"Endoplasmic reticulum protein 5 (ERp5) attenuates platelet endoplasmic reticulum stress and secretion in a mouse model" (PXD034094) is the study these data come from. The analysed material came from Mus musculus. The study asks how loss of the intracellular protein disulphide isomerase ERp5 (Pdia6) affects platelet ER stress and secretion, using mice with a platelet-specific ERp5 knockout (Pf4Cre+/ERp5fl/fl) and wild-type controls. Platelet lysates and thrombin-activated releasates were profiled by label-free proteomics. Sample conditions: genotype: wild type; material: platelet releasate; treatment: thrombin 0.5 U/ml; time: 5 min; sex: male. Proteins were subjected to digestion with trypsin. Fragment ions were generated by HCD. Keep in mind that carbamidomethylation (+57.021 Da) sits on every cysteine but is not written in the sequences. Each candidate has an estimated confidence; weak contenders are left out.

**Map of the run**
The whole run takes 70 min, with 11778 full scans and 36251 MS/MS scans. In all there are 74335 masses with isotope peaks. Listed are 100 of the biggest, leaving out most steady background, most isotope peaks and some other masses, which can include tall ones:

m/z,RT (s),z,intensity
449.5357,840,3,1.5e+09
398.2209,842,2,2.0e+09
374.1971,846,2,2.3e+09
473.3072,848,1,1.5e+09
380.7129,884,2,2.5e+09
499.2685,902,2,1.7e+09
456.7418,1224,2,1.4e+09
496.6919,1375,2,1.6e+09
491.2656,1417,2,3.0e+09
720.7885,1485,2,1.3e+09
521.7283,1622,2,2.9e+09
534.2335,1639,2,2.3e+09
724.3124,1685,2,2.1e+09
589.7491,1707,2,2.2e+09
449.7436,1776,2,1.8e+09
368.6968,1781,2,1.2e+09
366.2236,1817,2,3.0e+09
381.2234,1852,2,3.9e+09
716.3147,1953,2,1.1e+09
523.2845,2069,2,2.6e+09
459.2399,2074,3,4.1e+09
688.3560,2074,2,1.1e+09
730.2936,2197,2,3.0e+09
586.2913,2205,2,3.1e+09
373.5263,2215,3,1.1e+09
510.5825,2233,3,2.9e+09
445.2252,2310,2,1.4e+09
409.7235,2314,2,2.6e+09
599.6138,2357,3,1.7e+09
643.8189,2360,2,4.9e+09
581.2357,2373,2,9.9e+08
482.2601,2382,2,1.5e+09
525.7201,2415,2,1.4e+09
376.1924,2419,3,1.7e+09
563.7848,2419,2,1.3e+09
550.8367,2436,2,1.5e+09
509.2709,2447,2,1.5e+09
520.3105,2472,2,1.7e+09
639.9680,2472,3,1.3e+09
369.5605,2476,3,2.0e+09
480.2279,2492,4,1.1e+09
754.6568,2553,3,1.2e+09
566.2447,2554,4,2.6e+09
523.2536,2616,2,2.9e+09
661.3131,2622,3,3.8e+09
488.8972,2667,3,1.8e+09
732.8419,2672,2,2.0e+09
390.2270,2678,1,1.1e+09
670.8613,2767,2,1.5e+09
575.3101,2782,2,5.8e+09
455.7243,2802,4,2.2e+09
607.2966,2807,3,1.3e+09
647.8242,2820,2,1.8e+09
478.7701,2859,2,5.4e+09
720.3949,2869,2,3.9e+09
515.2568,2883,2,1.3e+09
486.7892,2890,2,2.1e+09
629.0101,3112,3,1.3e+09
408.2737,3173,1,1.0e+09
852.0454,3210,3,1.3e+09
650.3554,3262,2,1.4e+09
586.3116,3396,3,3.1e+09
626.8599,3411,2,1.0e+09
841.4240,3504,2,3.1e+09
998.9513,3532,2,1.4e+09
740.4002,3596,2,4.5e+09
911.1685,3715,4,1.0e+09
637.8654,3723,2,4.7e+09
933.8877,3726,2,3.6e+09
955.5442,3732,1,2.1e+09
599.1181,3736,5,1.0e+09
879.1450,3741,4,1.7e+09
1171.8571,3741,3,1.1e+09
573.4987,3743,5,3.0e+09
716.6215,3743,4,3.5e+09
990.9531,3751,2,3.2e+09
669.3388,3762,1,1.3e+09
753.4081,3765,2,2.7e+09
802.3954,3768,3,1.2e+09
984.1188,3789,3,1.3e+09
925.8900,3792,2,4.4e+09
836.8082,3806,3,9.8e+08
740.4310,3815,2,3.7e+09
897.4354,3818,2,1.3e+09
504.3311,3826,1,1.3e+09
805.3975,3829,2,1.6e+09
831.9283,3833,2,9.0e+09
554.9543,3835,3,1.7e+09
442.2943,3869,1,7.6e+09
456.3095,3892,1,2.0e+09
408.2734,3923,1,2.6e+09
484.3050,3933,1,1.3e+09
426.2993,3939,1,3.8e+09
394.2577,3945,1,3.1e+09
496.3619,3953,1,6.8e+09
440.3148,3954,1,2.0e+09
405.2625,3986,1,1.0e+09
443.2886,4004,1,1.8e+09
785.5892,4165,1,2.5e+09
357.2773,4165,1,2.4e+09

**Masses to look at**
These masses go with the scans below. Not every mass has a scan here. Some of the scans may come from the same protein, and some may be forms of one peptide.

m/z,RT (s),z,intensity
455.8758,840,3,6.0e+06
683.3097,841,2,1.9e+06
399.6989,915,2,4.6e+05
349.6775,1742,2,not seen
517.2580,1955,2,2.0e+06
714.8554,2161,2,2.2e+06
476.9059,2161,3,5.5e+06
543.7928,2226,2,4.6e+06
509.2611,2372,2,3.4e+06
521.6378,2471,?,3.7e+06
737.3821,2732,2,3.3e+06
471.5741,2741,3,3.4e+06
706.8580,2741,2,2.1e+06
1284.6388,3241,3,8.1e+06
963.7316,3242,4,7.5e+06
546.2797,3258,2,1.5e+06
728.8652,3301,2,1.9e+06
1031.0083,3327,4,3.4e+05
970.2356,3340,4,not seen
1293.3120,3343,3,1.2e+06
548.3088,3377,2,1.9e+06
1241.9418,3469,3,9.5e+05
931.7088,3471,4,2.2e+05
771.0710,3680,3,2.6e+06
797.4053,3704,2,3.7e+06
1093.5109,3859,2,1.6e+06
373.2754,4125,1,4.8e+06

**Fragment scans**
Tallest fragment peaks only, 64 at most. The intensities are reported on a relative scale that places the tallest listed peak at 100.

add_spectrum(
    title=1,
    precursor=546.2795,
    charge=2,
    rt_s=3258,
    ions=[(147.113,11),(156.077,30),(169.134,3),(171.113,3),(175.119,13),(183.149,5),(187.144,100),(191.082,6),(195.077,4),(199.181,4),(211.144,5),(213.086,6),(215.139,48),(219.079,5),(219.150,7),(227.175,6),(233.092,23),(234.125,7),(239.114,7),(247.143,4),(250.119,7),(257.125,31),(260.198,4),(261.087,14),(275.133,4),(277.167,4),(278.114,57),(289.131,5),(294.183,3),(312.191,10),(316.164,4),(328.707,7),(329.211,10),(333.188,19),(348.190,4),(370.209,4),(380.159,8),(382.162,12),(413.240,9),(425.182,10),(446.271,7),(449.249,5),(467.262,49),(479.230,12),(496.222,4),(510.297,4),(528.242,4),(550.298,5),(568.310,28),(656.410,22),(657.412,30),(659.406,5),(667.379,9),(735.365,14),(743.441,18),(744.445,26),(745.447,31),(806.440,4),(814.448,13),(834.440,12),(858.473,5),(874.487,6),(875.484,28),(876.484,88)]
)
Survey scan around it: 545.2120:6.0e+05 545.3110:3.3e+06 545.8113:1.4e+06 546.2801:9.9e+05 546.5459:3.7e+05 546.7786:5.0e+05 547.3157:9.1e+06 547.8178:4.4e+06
Assignment: YNFVTPLTH (confidence 99%)
Source protein: Inter alpha-trypsin inhibitor, heavy chain 4 (Itih4, A6X935)
Peak labels:
- y_1+, 156.077
- y_2-H2O+, 239.114
- a_2+, 250.119
- y_2+, 257.125
- b_2-NH3+, 261.087
- b_2+, 278.114
- int(TPL-H2O), 294.183
- int(TPL), 312.191
- int(FVT), 348.190
- y_3+, 370.209
- int(TPLT), 413.240
- b_3+, 425.182
- y_4-H2O+, 449.249
- y_4+, 467.262
- y_5-H2O+, 550.298
- y_5+, 568.310
- y_6+, 667.379
- y_7+, 814.448

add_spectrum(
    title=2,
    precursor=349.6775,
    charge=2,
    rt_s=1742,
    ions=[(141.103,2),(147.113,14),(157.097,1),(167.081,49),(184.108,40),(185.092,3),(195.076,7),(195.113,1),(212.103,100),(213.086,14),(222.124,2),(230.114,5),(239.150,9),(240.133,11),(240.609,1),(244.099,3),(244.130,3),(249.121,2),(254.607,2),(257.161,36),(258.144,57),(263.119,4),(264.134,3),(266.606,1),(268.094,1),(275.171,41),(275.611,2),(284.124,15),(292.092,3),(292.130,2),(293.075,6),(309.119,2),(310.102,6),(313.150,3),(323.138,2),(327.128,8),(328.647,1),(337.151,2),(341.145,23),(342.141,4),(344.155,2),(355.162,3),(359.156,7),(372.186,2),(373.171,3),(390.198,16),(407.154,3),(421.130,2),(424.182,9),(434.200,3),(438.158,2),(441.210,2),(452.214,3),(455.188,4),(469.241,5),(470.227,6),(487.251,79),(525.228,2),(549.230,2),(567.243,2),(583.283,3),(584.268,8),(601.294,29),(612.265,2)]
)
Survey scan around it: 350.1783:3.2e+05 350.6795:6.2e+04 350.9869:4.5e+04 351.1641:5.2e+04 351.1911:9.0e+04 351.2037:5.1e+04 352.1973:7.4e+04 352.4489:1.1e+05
Assignment: no peptide assigned

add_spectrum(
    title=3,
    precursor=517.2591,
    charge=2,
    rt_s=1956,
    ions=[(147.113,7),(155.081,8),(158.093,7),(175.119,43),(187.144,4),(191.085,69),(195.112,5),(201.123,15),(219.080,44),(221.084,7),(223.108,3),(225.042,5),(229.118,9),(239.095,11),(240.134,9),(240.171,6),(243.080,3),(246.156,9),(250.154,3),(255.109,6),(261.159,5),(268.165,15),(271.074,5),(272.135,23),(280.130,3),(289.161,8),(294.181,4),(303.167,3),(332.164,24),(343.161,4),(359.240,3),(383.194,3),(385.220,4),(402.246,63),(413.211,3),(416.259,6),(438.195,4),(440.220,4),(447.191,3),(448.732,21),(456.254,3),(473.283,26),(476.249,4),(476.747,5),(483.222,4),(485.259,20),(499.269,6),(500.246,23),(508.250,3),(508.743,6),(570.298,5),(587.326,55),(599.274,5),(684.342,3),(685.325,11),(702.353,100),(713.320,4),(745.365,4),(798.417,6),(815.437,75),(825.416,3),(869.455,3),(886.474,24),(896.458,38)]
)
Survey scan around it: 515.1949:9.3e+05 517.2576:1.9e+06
Assignment: M(+15.99)ALDNGGLAR (confidence 99%)
Source protein: Inter alpha-trypsin inhibitor, heavy chain 4 (Itih4, A6X935)
Peak labels:
- b_2-CH4SO+, 155.081
- y_1-NH3+, 158.093
- y_1+, 175.119
- a_2+, 191.085
- int(LD-CO), 201.123
- b_2+, 219.080
- int(LD), 229.118
- y_2+, 246.156
- b_3-CH4SO+, 268.165
- b_3+, 332.164
- int(LDN), 343.161
- y_3+, 359.240
- b_4-CH4SO+, 383.194
- y_4+, 416.259
- b_4+, 447.191
- y_5-NH3+, 456.254
- y_5+, 473.283
- parent-CH4SO++, 485.259
- parent-H2O++, 508.250
- parent-NH3++, 508.743
- y_6-NH3+, 570.298
- y_6+, 587.326
- y_7-H2O+, 684.342
- y_7-NH3+, 685.325
- y_7+, 702.353
- y_8-NH3+, 798.417
- y_8+, 815.437
- y_9-NH3+, 869.455
- y_9+, 886.474

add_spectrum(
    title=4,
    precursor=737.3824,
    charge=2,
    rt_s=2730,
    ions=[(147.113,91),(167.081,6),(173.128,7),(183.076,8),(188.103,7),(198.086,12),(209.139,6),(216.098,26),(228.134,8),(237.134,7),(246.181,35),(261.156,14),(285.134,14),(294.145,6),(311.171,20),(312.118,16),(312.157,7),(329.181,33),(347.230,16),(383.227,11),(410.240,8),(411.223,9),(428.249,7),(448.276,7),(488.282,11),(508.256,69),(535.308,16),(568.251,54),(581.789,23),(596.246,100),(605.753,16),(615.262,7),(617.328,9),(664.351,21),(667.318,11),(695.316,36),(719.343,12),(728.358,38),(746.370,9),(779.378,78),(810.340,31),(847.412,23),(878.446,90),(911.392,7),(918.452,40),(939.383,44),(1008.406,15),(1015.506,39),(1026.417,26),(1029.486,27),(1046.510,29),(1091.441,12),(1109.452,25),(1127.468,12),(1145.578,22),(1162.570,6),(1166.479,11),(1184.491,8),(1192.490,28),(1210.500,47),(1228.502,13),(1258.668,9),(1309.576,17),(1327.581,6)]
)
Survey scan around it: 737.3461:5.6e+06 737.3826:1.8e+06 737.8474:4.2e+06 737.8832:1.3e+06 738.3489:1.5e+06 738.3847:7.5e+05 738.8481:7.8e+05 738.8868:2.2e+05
Assignment: QSLVQATEENLNK (confidence 99%)
Source protein: Inter alpha-trypsin inhibitor, heavy chain 4 (Itih4, A6X935)
Peak labels:
- y_1+, 147.113
- a_2+, 188.103
- b_2-H2O+, 198.086
- b_2+, 216.098
- y_2+, 261.156
- b_3-H2O+, 311.171
- b_3-NH3+, 312.157
- b_3+, 329.181
- b_4-H2O+, 410.240
- b_4-NH3+, 411.223
- b_4+, 428.249
- y_4+, 488.282
- y_5+, 617.328
- y_12-H2O++, 664.351
- y_6-H2O+, 728.358
- y_6+, 746.370
- y_7+, 847.412
- y_8+, 918.452
- y_9-NH3+, 1029.486
- y_9+, 1046.510
- y_10+, 1145.578
- y_11+, 1258.668

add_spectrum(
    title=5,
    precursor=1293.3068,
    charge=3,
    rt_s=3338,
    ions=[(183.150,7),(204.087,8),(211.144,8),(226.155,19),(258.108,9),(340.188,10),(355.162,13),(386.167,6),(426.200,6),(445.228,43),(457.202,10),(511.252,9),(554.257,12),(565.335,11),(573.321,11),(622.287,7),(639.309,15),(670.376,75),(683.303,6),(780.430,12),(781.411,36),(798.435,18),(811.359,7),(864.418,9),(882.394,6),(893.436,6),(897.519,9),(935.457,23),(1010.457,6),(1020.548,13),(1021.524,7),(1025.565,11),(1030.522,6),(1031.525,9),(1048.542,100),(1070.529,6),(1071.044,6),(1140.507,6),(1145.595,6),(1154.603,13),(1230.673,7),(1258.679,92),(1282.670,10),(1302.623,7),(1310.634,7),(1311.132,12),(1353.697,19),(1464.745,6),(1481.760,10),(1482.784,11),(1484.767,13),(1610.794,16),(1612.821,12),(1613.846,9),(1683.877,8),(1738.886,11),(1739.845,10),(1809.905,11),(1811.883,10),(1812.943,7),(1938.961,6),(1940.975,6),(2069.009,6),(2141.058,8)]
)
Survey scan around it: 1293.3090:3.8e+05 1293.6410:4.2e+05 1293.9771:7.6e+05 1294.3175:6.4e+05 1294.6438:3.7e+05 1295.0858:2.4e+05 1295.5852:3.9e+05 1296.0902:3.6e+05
Assignment: (+26.02)-KGSPDQPQALPLPEQAQEQAQEQAQEQVQPKPLES (confidence 75%) / other (confidence 25%)
Source protein: Apolipoprotein A-IV (Apoa4, P06728), if the peptide is right
Peak labels:
- int(LP-CO), 183.150
- int(LP), 211.144
- int(PK), 226.155
- int(EQ), 258.108
- int(LPE), 340.188
- int(PEQ), 355.162
- int(QEQ), 386.167
- int(PEQA), 426.200
- y_4+, 445.228
- int(EQAQ), 457.202
- b_5+, 511.252
- int(PEQAQ), 554.257
- int(PKPLE), 565.335
- y_5+, 573.321
- b_6-NH3+, 622.287
- b_6+, 639.309
- y_6+, 670.376
- int(PEQAQE), 683.303
- y_7-H2O+, 780.430
- y_7-NH3+, 781.411
- y_7+, 798.435
- b_8+, 864.418
- y_8+, 897.519
- b_9+, 935.457
- a_10+, 1020.548
- y_9+, 1025.565
- b_10-H2O+, 1030.522
- b_10-NH3+, 1031.525
- b_10+, 1048.542
- b_20++, 1070.529
- b_11+, 1145.595
- y_10+, 1154.603
- b_12+, 1258.679
- y_11+, 1282.670
- y_23++, 1310.634
- y_23++ 13C, 1311.132
- y_12+, 1353.697
- y_13-NH3+, 1464.745
- y_13+, 1481.760
- b_14+, 1484.767
- y_14+, 1610.794
- b_15+, 1612.821
- b_16+, 1683.877
- y_15+, 1738.886
- y_16+, 1809.905
- b_18+, 1940.975
- b_19+, 2069.009

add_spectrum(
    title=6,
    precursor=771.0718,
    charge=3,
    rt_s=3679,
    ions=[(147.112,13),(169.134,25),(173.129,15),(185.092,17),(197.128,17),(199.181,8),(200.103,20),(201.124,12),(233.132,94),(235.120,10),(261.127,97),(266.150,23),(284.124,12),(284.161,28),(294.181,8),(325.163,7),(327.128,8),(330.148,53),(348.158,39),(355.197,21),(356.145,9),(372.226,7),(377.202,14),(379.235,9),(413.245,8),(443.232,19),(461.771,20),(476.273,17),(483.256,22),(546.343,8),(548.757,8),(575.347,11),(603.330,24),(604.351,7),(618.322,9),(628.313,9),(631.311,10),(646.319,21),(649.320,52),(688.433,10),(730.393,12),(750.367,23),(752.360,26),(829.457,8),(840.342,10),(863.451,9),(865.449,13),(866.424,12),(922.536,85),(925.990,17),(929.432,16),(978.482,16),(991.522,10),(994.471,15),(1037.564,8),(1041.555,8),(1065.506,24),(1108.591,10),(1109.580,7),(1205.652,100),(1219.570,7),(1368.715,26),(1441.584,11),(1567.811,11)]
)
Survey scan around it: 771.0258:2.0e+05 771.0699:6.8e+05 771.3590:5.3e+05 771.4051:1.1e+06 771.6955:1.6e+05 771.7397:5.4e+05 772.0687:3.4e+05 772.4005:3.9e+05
Assignment: M(+15.99)LSLPSVAQYPADPHLVVTEK (confidence 99%)
Source protein: a variant or close relative of Inter alpha-trypsin inhibitor, heavy chain 4 (Itih4, A6X935)
Peak labels:
- y_1+, 147.112
- int(LS-CO), 173.129
- int(PS), 185.092
- b_2-CH4SO+, 197.128
- int(AQ), 200.103
- int(LS), 201.124
- a_2+, 233.132
- int(PH), 235.120
- b_2+, 261.127
- int(PAD), 284.124
- b_3-CH4SO+, 284.161
- b_3-H2O+, 330.148
- b_3+, 348.158
- int(PSVA), 355.197
- y_3+, 377.202
- y_7++, 413.245
- b_4-H2O+, 443.232
- y_8++, 461.771
- y_4+, 476.273
- int(PSVAQ), 483.256
- int(PHLVV), 546.343
- y_5+, 575.347
- y_11++, 603.330
- int(PSVAQY), 646.319
- y_6+, 688.433
- y_8+, 922.536
- y_17++, 925.990
- y_9+, 1037.564
- y_10+, 1108.591
- y_11+, 1205.652
- y_12+, 1368.715
- y_14+, 1567.811

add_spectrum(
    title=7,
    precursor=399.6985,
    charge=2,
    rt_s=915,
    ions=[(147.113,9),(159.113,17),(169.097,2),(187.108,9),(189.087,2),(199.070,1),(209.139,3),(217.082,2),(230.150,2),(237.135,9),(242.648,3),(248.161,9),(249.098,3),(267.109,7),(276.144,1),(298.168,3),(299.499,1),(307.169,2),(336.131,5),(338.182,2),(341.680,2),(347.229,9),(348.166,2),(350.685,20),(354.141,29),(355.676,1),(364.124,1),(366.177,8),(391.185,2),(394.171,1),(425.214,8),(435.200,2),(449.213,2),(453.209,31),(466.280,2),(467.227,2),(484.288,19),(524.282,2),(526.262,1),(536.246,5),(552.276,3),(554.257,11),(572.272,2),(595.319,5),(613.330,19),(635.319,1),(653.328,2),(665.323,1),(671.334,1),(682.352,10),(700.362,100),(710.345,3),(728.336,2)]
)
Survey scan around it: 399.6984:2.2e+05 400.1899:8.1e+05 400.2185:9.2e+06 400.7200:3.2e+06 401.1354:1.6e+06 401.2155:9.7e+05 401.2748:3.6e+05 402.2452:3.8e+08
Assignment: no peptide assigned

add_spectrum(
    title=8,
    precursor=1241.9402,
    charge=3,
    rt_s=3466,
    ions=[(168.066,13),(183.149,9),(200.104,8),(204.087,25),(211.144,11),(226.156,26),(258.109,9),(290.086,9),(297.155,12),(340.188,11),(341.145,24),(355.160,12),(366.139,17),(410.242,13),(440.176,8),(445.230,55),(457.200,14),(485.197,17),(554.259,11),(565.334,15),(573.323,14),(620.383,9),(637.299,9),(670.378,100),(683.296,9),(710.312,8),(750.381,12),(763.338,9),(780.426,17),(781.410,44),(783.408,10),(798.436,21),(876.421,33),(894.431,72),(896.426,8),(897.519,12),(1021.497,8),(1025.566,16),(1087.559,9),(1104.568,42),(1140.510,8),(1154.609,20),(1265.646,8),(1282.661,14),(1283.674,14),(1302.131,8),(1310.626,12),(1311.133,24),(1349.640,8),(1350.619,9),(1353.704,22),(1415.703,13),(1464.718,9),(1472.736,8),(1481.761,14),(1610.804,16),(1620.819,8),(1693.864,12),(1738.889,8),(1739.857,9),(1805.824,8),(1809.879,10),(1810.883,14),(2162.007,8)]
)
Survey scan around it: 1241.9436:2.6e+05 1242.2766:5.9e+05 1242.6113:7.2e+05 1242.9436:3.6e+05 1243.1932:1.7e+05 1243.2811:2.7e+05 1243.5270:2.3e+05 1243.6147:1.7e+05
Assignment: GSPDQPQALPLPEQAQEQAQEQAQEQVQPKPLES (confidence 99%)
Source protein: Apolipoprotein A-IV (Apoa4, P06728)
Peak labels:
- int(LP-CO), 183.149
- int(QA), 200.104
- int(LP), 211.144
- int(PK), 226.156
- int(EQ), 258.109
- int(PQA), 297.155
- int(LPE), 340.188
- int(PDQ), 341.145
- int(PEQ), 355.160
- int(PQAL), 410.242
- y_4+, 445.230
- b_5+, 485.197
- int(PEQAQ), 554.259
- int(PKPLE), 565.334
- y_5+, 573.323
- int(PDQPQA), 637.299
- y_6+, 670.378
- int(PEQAQE), 683.296
- b_7+, 710.312
- b_8-H2O+, 763.338
- y_7-H2O+, 780.426
- y_7-NH3+, 781.410
- y_7+, 798.436
- b_9-H2O+, 876.421
- b_9+, 894.431
- y_9+, 1025.566
- b_11+, 1104.568
- y_10+, 1154.609
- y_11-NH3+, 1265.646
- y_11+, 1282.661
- y_11+ 13C, 1283.674
- y_23-NH3++, 1302.131
- y_23++, 1310.626
- y_23++ 13C, 1311.133
- y_12+, 1353.704
- y_25++, 1415.703
- y_13-NH3+, 1464.718
- y_13+, 1481.761
- y_14+, 1610.804
- y_16+, 1809.879
- y_16+ 13C, 1810.883

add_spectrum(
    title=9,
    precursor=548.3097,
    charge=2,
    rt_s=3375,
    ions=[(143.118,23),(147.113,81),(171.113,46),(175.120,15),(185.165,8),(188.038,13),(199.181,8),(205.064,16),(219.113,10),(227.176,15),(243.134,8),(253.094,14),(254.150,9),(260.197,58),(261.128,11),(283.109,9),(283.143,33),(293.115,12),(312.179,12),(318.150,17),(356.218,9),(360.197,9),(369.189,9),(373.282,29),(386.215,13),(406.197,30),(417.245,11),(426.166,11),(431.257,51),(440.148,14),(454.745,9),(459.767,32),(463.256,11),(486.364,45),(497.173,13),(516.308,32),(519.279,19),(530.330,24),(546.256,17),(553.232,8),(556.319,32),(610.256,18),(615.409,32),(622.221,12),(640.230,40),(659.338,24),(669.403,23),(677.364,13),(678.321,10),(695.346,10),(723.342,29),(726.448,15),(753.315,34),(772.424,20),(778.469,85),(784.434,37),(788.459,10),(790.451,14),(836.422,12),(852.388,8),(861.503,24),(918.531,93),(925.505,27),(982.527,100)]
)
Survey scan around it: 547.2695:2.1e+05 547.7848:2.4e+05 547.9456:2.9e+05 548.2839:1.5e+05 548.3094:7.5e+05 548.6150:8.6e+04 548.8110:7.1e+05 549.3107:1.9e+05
Assignment: LGM(+15.99)YELLLK (confidence 99%)
Source protein: Inter alpha-trypsin inhibitor, heavy chain 4 (Itih4, A6X935)
Peak labels:
- a_2+, 143.118
- y_1+, 147.113
- b_2+, 171.113
- int(LL-CO), 199.181
- int(GM(+15.99)), 205.064
- int(LL), 227.176
- int(EL), 243.134
- b_3-CH4SO+, 254.150
- y_2+, 260.197
- int(YE), 293.115
- b_3+, 318.150
- int(ELL), 356.218
- y_3+, 373.282
- int(YEL), 406.197
- y_7-CH4SO++, 431.257
- int(M(+15.99)YE), 440.148
- y_7-NH3++, 454.745
- y_7++, 463.256
- y_4+, 486.364
- int(GM(+15.99)YE), 497.173
- parent-CH4SO++, 516.308
- int(YELL), 519.279
- b_5-CH4SO+, 546.256
- int(M(+15.99)YEL), 553.232
- b_5+, 610.256
- y_5+, 615.409
- b_6-CH4SO+, 659.338
- a_6+, 695.346
- b_6+, 723.342
- b_7-CH4SO+, 772.424
- y_6+, 778.469
- b_7+, 836.422
- y_7-CH4SO+, 861.503
- y_8-CH4SO+, 918.531
- y_7+, 925.505
- y_8+, 982.527

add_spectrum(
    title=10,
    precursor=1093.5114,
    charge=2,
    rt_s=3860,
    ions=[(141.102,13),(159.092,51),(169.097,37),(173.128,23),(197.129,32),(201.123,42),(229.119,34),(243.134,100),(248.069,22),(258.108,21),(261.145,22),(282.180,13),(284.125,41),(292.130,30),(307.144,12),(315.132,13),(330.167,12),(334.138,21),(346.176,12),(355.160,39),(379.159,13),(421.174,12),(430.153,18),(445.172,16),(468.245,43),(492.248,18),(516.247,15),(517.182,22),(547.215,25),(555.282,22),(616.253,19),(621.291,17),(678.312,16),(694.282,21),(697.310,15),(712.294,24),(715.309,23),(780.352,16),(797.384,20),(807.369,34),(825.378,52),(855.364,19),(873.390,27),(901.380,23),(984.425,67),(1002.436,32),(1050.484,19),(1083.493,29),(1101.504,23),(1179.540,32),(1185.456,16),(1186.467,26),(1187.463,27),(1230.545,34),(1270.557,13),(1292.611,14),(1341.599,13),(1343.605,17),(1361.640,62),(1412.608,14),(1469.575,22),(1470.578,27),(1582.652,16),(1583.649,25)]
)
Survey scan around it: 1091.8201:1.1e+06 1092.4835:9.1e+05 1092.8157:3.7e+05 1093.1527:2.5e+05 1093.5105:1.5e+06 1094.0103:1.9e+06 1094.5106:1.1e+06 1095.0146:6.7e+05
Assignment: LSYQEGFPGAEISCWTVEI (confidence 99%)
Source protein: Inter alpha-trypsin inhibitor, heavy chain 4 (Itih4, A6X935)
Peak labels:
- imm. W, 159.092
- a_2+, 173.128
- b_2+, 201.123
- y_2-H2O+, 243.134
- int(GAE), 258.108
- y_2+, 261.145
- int(QEG), 315.132
- int(EIS), 330.167
- int(EGF), 334.138
- b_3-H2O+, 346.176
- int(PGAE), 355.160
- int(SYQ), 379.159
- int(YQE), 421.174
- int(PGAEI), 468.245
- b_4+, 492.248
- int(WTVE), 516.247
- b_5+, 621.291
- b_6+, 678.312
- a_7+, 797.384
- y_6+, 807.369
- b_7+, 825.378
- b_10+, 1050.484
- b_11+, 1179.540
- b_12+, 1292.611
- y_12-H2O+, 1343.605
- y_12+, 1361.640

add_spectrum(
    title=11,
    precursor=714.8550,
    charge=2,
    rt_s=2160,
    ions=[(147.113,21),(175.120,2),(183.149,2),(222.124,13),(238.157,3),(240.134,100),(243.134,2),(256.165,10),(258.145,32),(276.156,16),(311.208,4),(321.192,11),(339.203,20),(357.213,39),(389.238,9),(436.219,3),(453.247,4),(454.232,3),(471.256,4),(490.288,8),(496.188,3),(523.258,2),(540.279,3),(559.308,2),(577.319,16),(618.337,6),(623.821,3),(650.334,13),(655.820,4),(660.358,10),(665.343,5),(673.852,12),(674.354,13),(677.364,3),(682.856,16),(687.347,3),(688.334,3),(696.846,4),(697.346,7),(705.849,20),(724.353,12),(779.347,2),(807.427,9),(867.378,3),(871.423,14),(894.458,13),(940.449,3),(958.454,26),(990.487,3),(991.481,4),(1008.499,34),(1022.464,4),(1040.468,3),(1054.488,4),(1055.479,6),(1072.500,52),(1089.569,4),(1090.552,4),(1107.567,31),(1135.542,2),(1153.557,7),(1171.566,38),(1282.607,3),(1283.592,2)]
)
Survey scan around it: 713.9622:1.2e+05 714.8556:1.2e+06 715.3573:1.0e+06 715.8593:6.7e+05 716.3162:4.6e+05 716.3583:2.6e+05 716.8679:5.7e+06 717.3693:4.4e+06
Assignment: EKVNSFM(+15.99)STLEK (confidence 99%)
Source protein: Apolipoprotein A-IV (Apoa4, P06728)
Peak labels:
- y_1+, 147.113
- b_2-H2O+, 240.134
- int(LE), 243.134
- b_2+, 258.145
- y_2+, 276.156
- b_3-H2O+, 339.203
- b_3+, 357.213
- y_3+, 389.238
- y_7++, 436.219
- b_4-H2O+, 453.247
- b_4-NH3+, 454.232
- b_4+, 471.256
- y_4+, 490.288
- int(NSFM(+15.99)), 496.188
- b_5-H2O+, 540.279
- y_5-H2O+, 559.308
- y_5+, 577.319
- y_11-CH4SO++, 618.337
- y_11++, 650.334
- y_6-CH4SO+, 660.358
- parent-CH4SO++, 682.856
- b_6-H2O+, 687.347
- b_6-NH3+, 688.334
- parent-H2O++, 705.849
- y_6+, 724.353
- y_7-CH4SO+, 807.427
- y_7+, 871.423
- y_8-CH4SO+, 894.458
- y_8-H2O+, 940.449
- y_8+, 958.454
- y_9-CH4SO+, 1008.499
- b_9-H2O+, 1022.464
- b_9+, 1040.468
- y_9-H2O+, 1054.488
- y_9-NH3+, 1055.479
- y_9+, 1072.500
- y_10-CH4SO+, 1107.567
- b_10-H2O+, 1135.542
- b_10+, 1153.557
- y_10+, 1171.566
- b_11+, 1282.607

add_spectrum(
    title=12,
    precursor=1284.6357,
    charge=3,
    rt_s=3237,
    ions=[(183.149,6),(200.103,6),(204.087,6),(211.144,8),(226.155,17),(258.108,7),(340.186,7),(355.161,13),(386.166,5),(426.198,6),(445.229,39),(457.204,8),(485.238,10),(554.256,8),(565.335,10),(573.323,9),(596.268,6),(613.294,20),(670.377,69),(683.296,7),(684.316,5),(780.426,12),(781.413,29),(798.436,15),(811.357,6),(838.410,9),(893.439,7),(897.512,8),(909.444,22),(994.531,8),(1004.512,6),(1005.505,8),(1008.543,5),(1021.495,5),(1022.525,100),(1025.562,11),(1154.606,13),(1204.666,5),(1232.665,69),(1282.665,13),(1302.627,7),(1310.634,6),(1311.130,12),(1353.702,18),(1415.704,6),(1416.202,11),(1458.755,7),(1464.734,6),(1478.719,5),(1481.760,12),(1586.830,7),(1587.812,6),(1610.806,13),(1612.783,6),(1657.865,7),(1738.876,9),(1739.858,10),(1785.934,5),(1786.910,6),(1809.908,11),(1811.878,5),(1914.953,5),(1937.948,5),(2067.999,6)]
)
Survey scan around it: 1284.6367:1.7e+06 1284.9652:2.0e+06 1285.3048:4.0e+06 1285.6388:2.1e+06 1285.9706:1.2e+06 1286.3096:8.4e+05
Relative to scan 8, this peptide measures about 128.09 Da heavier. Shared peaks include scan 8's y_10+, y_11+, y_12+, y_13+, y_14+, y_16+, y_23++ and y_25++. Moved by the same mass: scan 8's b_5+ to 613.294 (b_6+ here), b_7+ to 838.410 (b_8+ here), b_9+ to 1022.525 (b_10+ here), b_11+ to 1232.665 (b_12+ here).
Assignment: KGSPDQPQALPLPEQAQEQAQEQAQEQVQPKPLES (confidence 99%)
Source protein: Apolipoprotein A-IV (Apoa4, P06728)
Peak labels:
- int(LP-CO), 183.149
- int(QA), 200.103
- int(LP), 211.144
- int(PK), 226.155
- int(EQ), 258.108
- int(LPE), 340.186
- int(PEQ), 355.161
- int(QEQ), 386.166
- int(PEQA), 426.198
- y_4+, 445.229
- int(EQAQ), 457.204
- b_5+, 485.238
- int(PEQAQ), 554.256
- int(PKPLE), 565.335
- y_5+, 573.323
- b_6-NH3+, 596.268
- b_6+, 613.294
- y_6+, 670.377
- int(PEQAQE), 683.296
- y_7-H2O+, 780.426
- y_7-NH3+, 781.413
- y_7+, 798.436
- b_8+, 838.410
- y_8+, 897.512
- b_9+, 909.444
- a_10+, 994.531
- b_10-H2O+, 1004.512
- b_10-NH3+, 1005.505
- y_9-NH3+, 1008.543
- b_10+, 1022.525
- y_9+, 1025.562
- y_10+, 1154.606
- a_12+, 1204.666
- b_12+, 1232.665
- y_11+, 1282.665
- y_23++, 1310.634
- y_23++ 13C, 1311.130
- y_12+, 1353.702
- y_25++, 1415.704
- y_25++ 13C, 1416.202
- b_14+, 1458.755
- y_13-NH3+, 1464.734
- y_13+, 1481.760
- b_15+, 1586.830
- y_14+, 1610.806
- b_16+, 1657.865
- y_15+, 1738.876
- b_17+, 1785.934
- y_16+, 1809.908
- b_18+, 1914.953
- y_17+, 1937.948

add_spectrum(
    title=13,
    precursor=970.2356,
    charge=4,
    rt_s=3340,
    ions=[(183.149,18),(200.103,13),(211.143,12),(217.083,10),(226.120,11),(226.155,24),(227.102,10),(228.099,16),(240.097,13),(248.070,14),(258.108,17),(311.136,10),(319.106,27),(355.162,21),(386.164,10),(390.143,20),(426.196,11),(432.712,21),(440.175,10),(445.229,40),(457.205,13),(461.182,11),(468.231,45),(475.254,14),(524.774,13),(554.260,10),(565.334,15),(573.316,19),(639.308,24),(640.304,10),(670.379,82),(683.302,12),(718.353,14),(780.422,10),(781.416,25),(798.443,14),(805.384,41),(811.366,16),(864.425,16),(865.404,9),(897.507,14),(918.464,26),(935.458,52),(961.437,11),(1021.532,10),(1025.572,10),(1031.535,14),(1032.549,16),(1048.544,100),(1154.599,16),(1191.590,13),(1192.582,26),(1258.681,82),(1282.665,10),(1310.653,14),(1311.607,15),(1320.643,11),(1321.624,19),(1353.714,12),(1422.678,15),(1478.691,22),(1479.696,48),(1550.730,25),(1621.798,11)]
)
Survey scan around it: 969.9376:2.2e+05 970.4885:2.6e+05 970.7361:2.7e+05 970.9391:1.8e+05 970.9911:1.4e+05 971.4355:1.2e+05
Assignment: (+26.02)-KGSPDQPQALPLPEQAQEQAQEQAQEQVQPKPLES (confidence 35%) / other (confidence 65%)
Source protein: Apolipoprotein A-IV (Apoa4, P06728), if the peptide is right
Peak labels:
- int(LP-CO), 183.149
- int(QA), 200.103
- int(LP), 211.143
- y_2-H2O+, 217.083
- int(QP), 226.120
- int(PK), 226.155
- int(PE), 227.102
- int(EQ-H2O), 240.097
- int(EQ), 258.108
- int(PEQ), 355.162
- int(PEQA), 426.196
- b_8++, 432.712
- y_4+, 445.229
- int(EQAQ), 457.205
- b_9++, 468.231
- b_10++, 524.774
- int(PEQAQ), 554.260
- int(PKPLE), 565.334
- y_5+, 573.316
- b_6+, 639.308
- y_6+, 670.379
- int(PEQAQE), 683.302
- b_7-H2O+, 718.353
- y_7-H2O+, 780.422
- y_7-NH3+, 781.416
- y_7+, 798.443
- b_8+, 864.425
- y_8+, 897.507
- b_9+, 935.458
- y_9+, 1025.572
- b_10-NH3+, 1031.535
- b_10+, 1048.544
- y_10+, 1154.599
- b_12+, 1258.681
- y_11+, 1282.665
- y_23++, 1310.653
- y_12+, 1353.714

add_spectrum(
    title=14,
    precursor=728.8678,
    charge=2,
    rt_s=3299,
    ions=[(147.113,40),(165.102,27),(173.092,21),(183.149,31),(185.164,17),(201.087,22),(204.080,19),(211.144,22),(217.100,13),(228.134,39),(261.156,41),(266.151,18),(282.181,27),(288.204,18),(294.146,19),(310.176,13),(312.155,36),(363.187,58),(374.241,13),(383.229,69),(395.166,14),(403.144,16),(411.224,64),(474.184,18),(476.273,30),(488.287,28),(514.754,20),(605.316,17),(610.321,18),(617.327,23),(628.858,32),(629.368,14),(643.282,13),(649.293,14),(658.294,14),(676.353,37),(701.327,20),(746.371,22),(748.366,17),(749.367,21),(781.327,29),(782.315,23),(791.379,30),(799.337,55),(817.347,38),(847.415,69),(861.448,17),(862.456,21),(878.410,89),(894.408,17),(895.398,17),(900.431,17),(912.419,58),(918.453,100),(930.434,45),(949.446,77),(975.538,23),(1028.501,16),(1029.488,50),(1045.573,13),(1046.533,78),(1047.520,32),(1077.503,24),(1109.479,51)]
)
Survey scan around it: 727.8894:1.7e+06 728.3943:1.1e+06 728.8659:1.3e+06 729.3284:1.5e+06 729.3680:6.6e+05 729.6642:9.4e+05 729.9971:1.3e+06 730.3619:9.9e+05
Compared with scan 4, this peptide measures about 17.03 Da lighter. Recurring here: that scan's y_1+, y_2+, y_4+, y_5+, y_6+, y_7+ and y_8+. Moved by the same mass: that scan's b_3+ to 312.155, b_4+ to 411.224.
Assignment: (-17.03)-QSLVQATEENLNK (confidence 99%)
Source protein: Inter alpha-trypsin inhibitor, heavy chain 4 (Itih4, A6X935)
Peak labels:
- y_1+, 147.113
- y_2+, 261.156
- b_3-H2O+, 294.146
- b_3+, 312.155
- y_3+, 374.241
- a_4+, 383.229
- b_4+, 411.224
- int(TEEN), 474.184
- y_4+, 488.287
- y_9-H2O++, 514.754
- b_6+, 610.321
- y_5+, 617.327
- y_6+, 746.371
- y_7+, 847.415
- y_8+, 918.453
- y_9-H2O+, 1028.501
- y_9-NH3+, 1029.488
Probably co-isolated: QEHTFSSLFCASDAEISEK (3+, m/z 729.33): y_3+ 363.187, b_3+ 395.166, y_4+ 476.273, y_5+ 605.316, b_5+ 643.282, y_6+ 676.353, y_7+ 791.379, b_7+ 817.347, y_8+ 878.410, b_8+ 930.434, y_9+ 949.446, b_9+ 1077.503, y_10+ 1109.479

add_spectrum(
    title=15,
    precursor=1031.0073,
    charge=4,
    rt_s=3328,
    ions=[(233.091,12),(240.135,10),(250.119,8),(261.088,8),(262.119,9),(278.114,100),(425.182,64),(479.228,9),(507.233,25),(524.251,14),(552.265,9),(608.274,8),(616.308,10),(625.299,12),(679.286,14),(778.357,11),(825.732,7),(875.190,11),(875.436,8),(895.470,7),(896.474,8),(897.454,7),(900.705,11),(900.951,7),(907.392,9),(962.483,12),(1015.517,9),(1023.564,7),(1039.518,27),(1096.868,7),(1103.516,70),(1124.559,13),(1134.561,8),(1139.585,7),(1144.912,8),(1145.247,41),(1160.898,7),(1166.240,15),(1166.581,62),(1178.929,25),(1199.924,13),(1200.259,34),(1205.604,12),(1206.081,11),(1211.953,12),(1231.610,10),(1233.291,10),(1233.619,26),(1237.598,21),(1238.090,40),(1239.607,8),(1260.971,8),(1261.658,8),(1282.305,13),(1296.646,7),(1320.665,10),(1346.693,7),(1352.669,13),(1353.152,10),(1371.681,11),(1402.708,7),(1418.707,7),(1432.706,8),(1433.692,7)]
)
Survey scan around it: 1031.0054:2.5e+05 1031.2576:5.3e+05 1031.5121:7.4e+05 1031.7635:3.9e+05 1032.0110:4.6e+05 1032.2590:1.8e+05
Assignment: YNFVTPLTHM(+15.99)VVTKPEGQEQFQVAEKPVEVGDGM(+15.99)QR (confidence 90%)
Source protein: Inter alpha-trypsin inhibitor, heavy chain 4 (Itih4, A6X935)
Peak labels:
- a_2+, 250.119
- b_2-NH3+, 261.088
- int(NF), 262.119
- b_2+, 278.114
- b_3+, 425.182
- y_4+, 507.233
- b_4+, 524.251
- y_10++, 552.265
- b_5-NH3+, 608.274
- y_11++, 616.308
- b_5+, 625.299
- y_6+, 679.286
- y_7+, 778.357
- b_23+++, 897.454
- y_8+, 907.392
- y_10-CH4SO+, 1039.518
- y_10+, 1103.516
- y_20++, 1124.559
- y_31+++, 1166.240
- y_32+++, 1199.924
- y_32+++ 13C, 1200.259
- b_32+++, 1205.604
- y_11+, 1231.610
- y_22++, 1237.598
- y_22++ 13C, 1238.090
- b_12+, 1418.707

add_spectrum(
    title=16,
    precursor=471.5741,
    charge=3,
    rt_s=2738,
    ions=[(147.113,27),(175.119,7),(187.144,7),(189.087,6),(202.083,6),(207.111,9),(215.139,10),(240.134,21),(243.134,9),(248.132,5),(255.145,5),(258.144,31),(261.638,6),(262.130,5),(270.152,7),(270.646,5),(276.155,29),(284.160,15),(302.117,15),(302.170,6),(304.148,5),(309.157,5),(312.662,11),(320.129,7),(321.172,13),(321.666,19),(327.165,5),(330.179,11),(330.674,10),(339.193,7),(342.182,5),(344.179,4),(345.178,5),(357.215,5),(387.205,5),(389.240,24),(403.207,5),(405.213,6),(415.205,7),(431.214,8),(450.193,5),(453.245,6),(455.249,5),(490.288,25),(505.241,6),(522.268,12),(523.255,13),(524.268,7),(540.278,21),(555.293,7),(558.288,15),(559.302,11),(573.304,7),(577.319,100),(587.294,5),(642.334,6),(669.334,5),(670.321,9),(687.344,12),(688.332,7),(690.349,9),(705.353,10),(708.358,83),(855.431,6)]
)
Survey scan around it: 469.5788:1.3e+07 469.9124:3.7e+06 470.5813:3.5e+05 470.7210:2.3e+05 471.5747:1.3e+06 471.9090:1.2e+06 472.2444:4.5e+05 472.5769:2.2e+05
Compared with scan 11, this peptide measures about 15.99 Da lighter. The peaks in common include scan 11's b_2+, b_3+, y_1+, y_2+, y_3+, y_4+ and y_5+. Moved by the same mass, divided by the ion's charge: that scan's y_6+ to 708.358, y_7+ to 855.431, y_11++ to 642.334.
Assignment: EKVNSFMSTLEK (confidence 99%)
Source protein: Apolipoprotein A-IV (Apoa4, P06728)
Peak labels:
- y_1+, 147.113
- int(TL-CO), 187.144
- int(ST), 189.087
- int(NS), 202.083
- int(TL), 215.139
- b_2-H2O+, 240.134
- int(LE), 243.134
- b_2+, 258.144
- y_2+, 276.155
- int(STL-H2O), 284.160
- int(MST-H2O), 302.117
- int(STL), 302.170
- int(MST), 320.129
- b_6-H2O++, 344.179
- b_3+, 357.215
- y_3+, 389.240
- int(STLE), 431.214
- b_4-H2O+, 453.245
- y_4+, 490.288
- b_5-H2O+, 540.278
- b_5+, 558.288
- y_5+, 577.319
- y_11++, 642.334
- b_6-H2O+, 687.344
- b_6-NH3+, 688.332
- y_6-H2O+, 690.349
- b_6+, 705.353
- y_6+, 708.358
- y_7+, 855.431

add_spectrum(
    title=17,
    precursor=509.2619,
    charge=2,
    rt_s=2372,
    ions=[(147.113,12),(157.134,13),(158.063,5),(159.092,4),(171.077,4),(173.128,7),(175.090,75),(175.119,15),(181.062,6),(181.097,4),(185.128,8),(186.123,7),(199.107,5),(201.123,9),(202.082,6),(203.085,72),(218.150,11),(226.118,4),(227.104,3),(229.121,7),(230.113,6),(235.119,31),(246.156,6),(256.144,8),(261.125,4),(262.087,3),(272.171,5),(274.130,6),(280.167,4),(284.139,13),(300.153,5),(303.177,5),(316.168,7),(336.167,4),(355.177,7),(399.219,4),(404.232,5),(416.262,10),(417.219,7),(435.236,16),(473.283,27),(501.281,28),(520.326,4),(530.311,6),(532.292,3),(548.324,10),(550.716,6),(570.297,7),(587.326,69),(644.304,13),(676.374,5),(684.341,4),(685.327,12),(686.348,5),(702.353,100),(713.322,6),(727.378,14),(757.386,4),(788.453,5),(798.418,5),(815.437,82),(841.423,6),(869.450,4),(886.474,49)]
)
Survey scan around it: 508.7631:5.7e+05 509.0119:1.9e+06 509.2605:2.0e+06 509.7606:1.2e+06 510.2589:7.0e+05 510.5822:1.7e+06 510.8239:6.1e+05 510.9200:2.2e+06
Compared with scan 3, the neutral mass is about 15.99 Da lighter. The peaks in common include that scan's y_1+, y_2+, y_4+, y_5+, y_6+, y_7+, y_8+ and y_9+. Shifted by that mass: that scan's b_2+ to 203.085, b_3+ to 316.168.
Assignment: MALDNGGLAR (confidence 99%)
Source protein: Inter alpha-trypsin inhibitor, heavy chain 4 (Itih4, A6X935)
Peak labels:
- int(AL-CO), 157.134
- a_2+, 175.090
- y_1+, 175.119
- int(AL), 185.128
- b_2+, 203.085
- y_2+, 246.156
- int(ALD), 300.153
- b_3+, 316.168
- y_8-H2O++, 399.219
- y_4+, 416.262
- y_5+, 473.283
- y_6-NH3+, 570.297
- y_6+, 587.326
- y_7-H2O+, 684.341
- y_7-NH3+, 685.327
- y_7+, 702.353
- y_8-NH3+, 798.418
- y_8+, 815.437
- y_9-NH3+, 869.450
- y_9+, 886.474
Probably co-isolated: HPTVLQNTDGKNPEPWAK (4+, m/z 508.76): y_1+ 147.113, y_2+ 218.150, b_2+ 235.119, b_3+ 336.167, y_3+ 404.232, b_4+ 435.236, y_4+ 501.281, b_6+ 676.374, y_6+ 727.378, y_7+ 841.423

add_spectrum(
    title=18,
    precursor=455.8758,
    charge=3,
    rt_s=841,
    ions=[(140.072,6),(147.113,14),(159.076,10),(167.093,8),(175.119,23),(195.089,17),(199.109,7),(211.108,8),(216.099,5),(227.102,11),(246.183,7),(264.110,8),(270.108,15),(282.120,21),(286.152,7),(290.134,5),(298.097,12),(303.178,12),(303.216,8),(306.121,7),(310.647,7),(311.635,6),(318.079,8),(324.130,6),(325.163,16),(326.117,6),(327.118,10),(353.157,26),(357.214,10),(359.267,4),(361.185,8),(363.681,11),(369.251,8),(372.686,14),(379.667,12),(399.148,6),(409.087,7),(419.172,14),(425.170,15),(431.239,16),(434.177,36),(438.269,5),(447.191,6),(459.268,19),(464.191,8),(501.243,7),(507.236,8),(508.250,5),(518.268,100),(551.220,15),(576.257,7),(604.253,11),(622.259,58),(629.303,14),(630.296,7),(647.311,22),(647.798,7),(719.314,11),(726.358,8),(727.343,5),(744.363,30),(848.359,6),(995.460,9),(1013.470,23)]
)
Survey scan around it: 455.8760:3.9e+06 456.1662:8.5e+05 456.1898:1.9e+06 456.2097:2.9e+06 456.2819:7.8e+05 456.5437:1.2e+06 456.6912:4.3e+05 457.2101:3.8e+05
Assignment: ASGHPGDPESQQR (confidence 99%)
Source protein: Talin-1 (Tln1, P26039)
Peak labels:
- b_2+, 159.076
- int(GH-CO), 167.093
- y_1+, 175.119
- int(GH), 195.089
- int(PE-CO), 199.109
- b_3+, 216.099
- int(PE), 227.102
- int(SGH-H2O), 264.110
- int(PGD), 270.108
- int(SGH), 282.120
- y_2-NH3+, 286.152
- y_2+, 303.178
- b_7++, 311.635
- a_4+, 325.163
- b_4+, 353.157
- y_6-H2O++, 363.681
- y_6++, 372.686
- y_3+, 431.239
- y_4-NH3+, 501.243
- b_6+, 507.236
- y_4+, 518.268
- b_7-H2O+, 604.253
- b_7+, 622.259
- y_5-H2O+, 629.303
- y_5+, 647.311
- y_12++, 647.798
- b_8+, 719.314
- y_6-H2O+, 726.358
- y_6-NH3+, 727.343
- y_6+, 744.363
- b_9+, 848.359
- y_9-H2O+, 995.460
- y_9+, 1013.470

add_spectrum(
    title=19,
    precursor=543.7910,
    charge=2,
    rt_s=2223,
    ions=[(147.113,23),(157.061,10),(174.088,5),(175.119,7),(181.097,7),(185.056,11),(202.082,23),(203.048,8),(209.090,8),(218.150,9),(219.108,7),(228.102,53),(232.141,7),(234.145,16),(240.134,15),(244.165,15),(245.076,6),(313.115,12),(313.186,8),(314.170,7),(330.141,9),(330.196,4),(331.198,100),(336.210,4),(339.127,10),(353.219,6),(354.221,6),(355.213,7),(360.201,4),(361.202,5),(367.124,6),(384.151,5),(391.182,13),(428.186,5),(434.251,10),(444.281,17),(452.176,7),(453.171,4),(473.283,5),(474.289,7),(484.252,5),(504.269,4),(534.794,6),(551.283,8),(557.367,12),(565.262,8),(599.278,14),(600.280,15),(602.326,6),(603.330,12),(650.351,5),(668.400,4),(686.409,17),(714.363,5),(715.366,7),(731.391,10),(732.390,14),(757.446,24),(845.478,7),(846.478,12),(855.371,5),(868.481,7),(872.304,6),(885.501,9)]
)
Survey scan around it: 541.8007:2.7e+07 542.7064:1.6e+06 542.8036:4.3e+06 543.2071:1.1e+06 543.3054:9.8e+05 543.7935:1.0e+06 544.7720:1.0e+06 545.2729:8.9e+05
Assignment: SNQAELLPSK (confidence 99%)
Source protein: Inter alpha-trypsin inhibitor, heavy chain 4 (Itih4, A6X935)
Peak labels:
- y_1+, 147.113
- a_2+, 174.088
- b_2-NH3+, 185.056
- b_2+, 202.082
- y_2+, 234.145
- b_3-NH3+, 313.115
- y_3-H2O+, 313.186
- y_3-NH3+, 314.170
- b_3+, 330.141
- y_3+, 331.198
- b_4-NH3+, 384.151
- y_8-H2O++, 434.251
- y_4+, 444.281
- y_5+, 557.367
- y_6-H2O+, 668.400
- y_6+, 686.409
- y_7+, 757.446
- y_8-NH3+, 868.481
- y_8+, 885.501

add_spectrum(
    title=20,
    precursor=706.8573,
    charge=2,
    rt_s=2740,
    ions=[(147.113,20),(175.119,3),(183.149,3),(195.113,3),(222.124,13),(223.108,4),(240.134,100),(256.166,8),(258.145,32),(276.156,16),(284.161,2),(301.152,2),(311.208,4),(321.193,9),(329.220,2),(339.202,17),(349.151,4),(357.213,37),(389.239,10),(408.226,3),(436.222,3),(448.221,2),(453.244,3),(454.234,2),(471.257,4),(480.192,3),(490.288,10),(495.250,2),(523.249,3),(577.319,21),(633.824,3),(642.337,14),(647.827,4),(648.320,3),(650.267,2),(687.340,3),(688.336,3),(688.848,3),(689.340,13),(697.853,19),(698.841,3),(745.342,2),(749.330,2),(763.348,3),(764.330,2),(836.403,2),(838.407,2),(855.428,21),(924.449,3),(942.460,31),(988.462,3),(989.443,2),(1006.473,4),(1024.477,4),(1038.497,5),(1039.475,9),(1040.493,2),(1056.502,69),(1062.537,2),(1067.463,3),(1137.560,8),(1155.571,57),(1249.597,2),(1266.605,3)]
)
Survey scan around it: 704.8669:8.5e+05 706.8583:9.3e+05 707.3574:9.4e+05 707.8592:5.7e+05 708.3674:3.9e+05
The same neutral mass as scan 16, in a different charge state and at about the same time. Recurring here: scan 16's b_3+, y_1+, y_2+, y_3+, y_4+, y_5+, y_7+ and y_11++.
Assignment: EKVNSFMSTLEK (confidence 99%)
Source protein: Apolipoprotein A-IV (Apoa4, P06728)
Peak labels:
- y_1+, 147.113
- b_2-H2O+, 240.134
- b_2+, 258.145
- y_2+, 276.156
- int(VNS), 301.152
- a_3+, 329.220
- b_3-H2O+, 339.202
- int(NSF), 349.151
- b_3+, 357.213
- y_3+, 389.239
- int(VNSF), 448.221
- b_4-H2O+, 453.244
- b_4-NH3+, 454.234
- b_4+, 471.257
- int(NSFM), 480.192
- y_4+, 490.288
- y_5+, 577.319
- y_11-NH3++, 633.824
- y_11++, 642.337
- b_6-H2O+, 687.340
- b_6-NH3+, 688.336
- parent-H2O++, 697.853
- b_7+, 836.403
- y_7-NH3+, 838.407
- y_7+, 855.428
- y_8-H2O+, 924.449
- y_8+, 942.460
- b_9-H2O+, 1006.473
- b_9+, 1024.477
- y_9-H2O+, 1038.497
- y_9-NH3+, 1039.475
- y_9+, 1056.502
- b_10+, 1137.560
- y_10+, 1155.571
- b_11+, 1266.605

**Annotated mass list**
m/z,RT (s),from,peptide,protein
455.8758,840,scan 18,ASGHPGDPESQQR,Tln1
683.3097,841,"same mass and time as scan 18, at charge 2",ASGHPGDPESQQR,Tln1
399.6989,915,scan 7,unlabelled,-
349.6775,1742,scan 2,unlabelled,-
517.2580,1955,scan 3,M(+15.99)ALDNGGLAR,Itih4
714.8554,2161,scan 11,EKVNSFM(+15.99)STLEK,Apoa4
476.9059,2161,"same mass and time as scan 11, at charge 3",EKVNSFM(+15.99)STLEK,Apoa4
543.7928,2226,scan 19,SNQAELLPSK,Itih4
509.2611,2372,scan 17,MALDNGGLAR,Itih4
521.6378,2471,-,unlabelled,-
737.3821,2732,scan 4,QSLVQATEENLNK,Itih4
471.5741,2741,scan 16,EKVNSFMSTLEK,Apoa4
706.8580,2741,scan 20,EKVNSFMSTLEK,Apoa4
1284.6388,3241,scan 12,KGSPDQPQALPLPEQAQEQAQEQAQEQVQPKPLES,Apoa4
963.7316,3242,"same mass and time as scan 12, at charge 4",KGSPDQPQALPLPEQAQEQAQEQAQEQVQPKPLES,Apoa4
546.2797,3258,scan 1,YNFVTPLTH,Itih4
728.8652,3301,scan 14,(-17.03)-QSLVQATEENLNK,Itih4
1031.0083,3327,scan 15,YNFVTPLTHM(+15.99)VVTKPEGQEQFQVAEKPVEVGDGM(+15.99)QR,Itih4
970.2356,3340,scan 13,(+26.02)-KGSPDQPQALPLPEQAQEQAQEQAQEQVQPKPLES (only a guess),"Apoa4, if the peptide is right"
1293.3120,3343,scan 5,(+26.02)-KGSPDQPQALPLPEQAQEQAQEQAQEQVQPKPLES (uncertain),"Apoa4, if the peptide is right"
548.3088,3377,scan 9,LGM(+15.99)YELLLK,Itih4
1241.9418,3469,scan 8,GSPDQPQALPLPEQAQEQAQEQAQEQVQPKPLES,Apoa4
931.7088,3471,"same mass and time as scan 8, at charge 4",GSPDQPQALPLPEQAQEQAQEQAQEQVQPKPLES,Apoa4
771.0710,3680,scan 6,M(+15.99)LSLPSVAQYPADPHLVVTEK,a variant or close relative of Itih4
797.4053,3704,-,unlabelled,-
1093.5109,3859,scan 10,LSYQEGFPGAEISCWTVEI,Itih4
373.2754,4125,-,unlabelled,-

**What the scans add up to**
- Scans 1, 3, 4, 6, 9, 10, 14, 15, 17 and 19: 8 peptides of Inter alpha-trypsin inhibitor, heavy chain 4 (Itih4, A6X935) or of its close relatives.
- Scans 8, 11, 12, 16 and 20: 3 peptides of Apolipoprotein A-IV (Apoa4, P06728). These scans cover residues 349-395 of its 395 residues. Scans 5 and 13 may belong here too.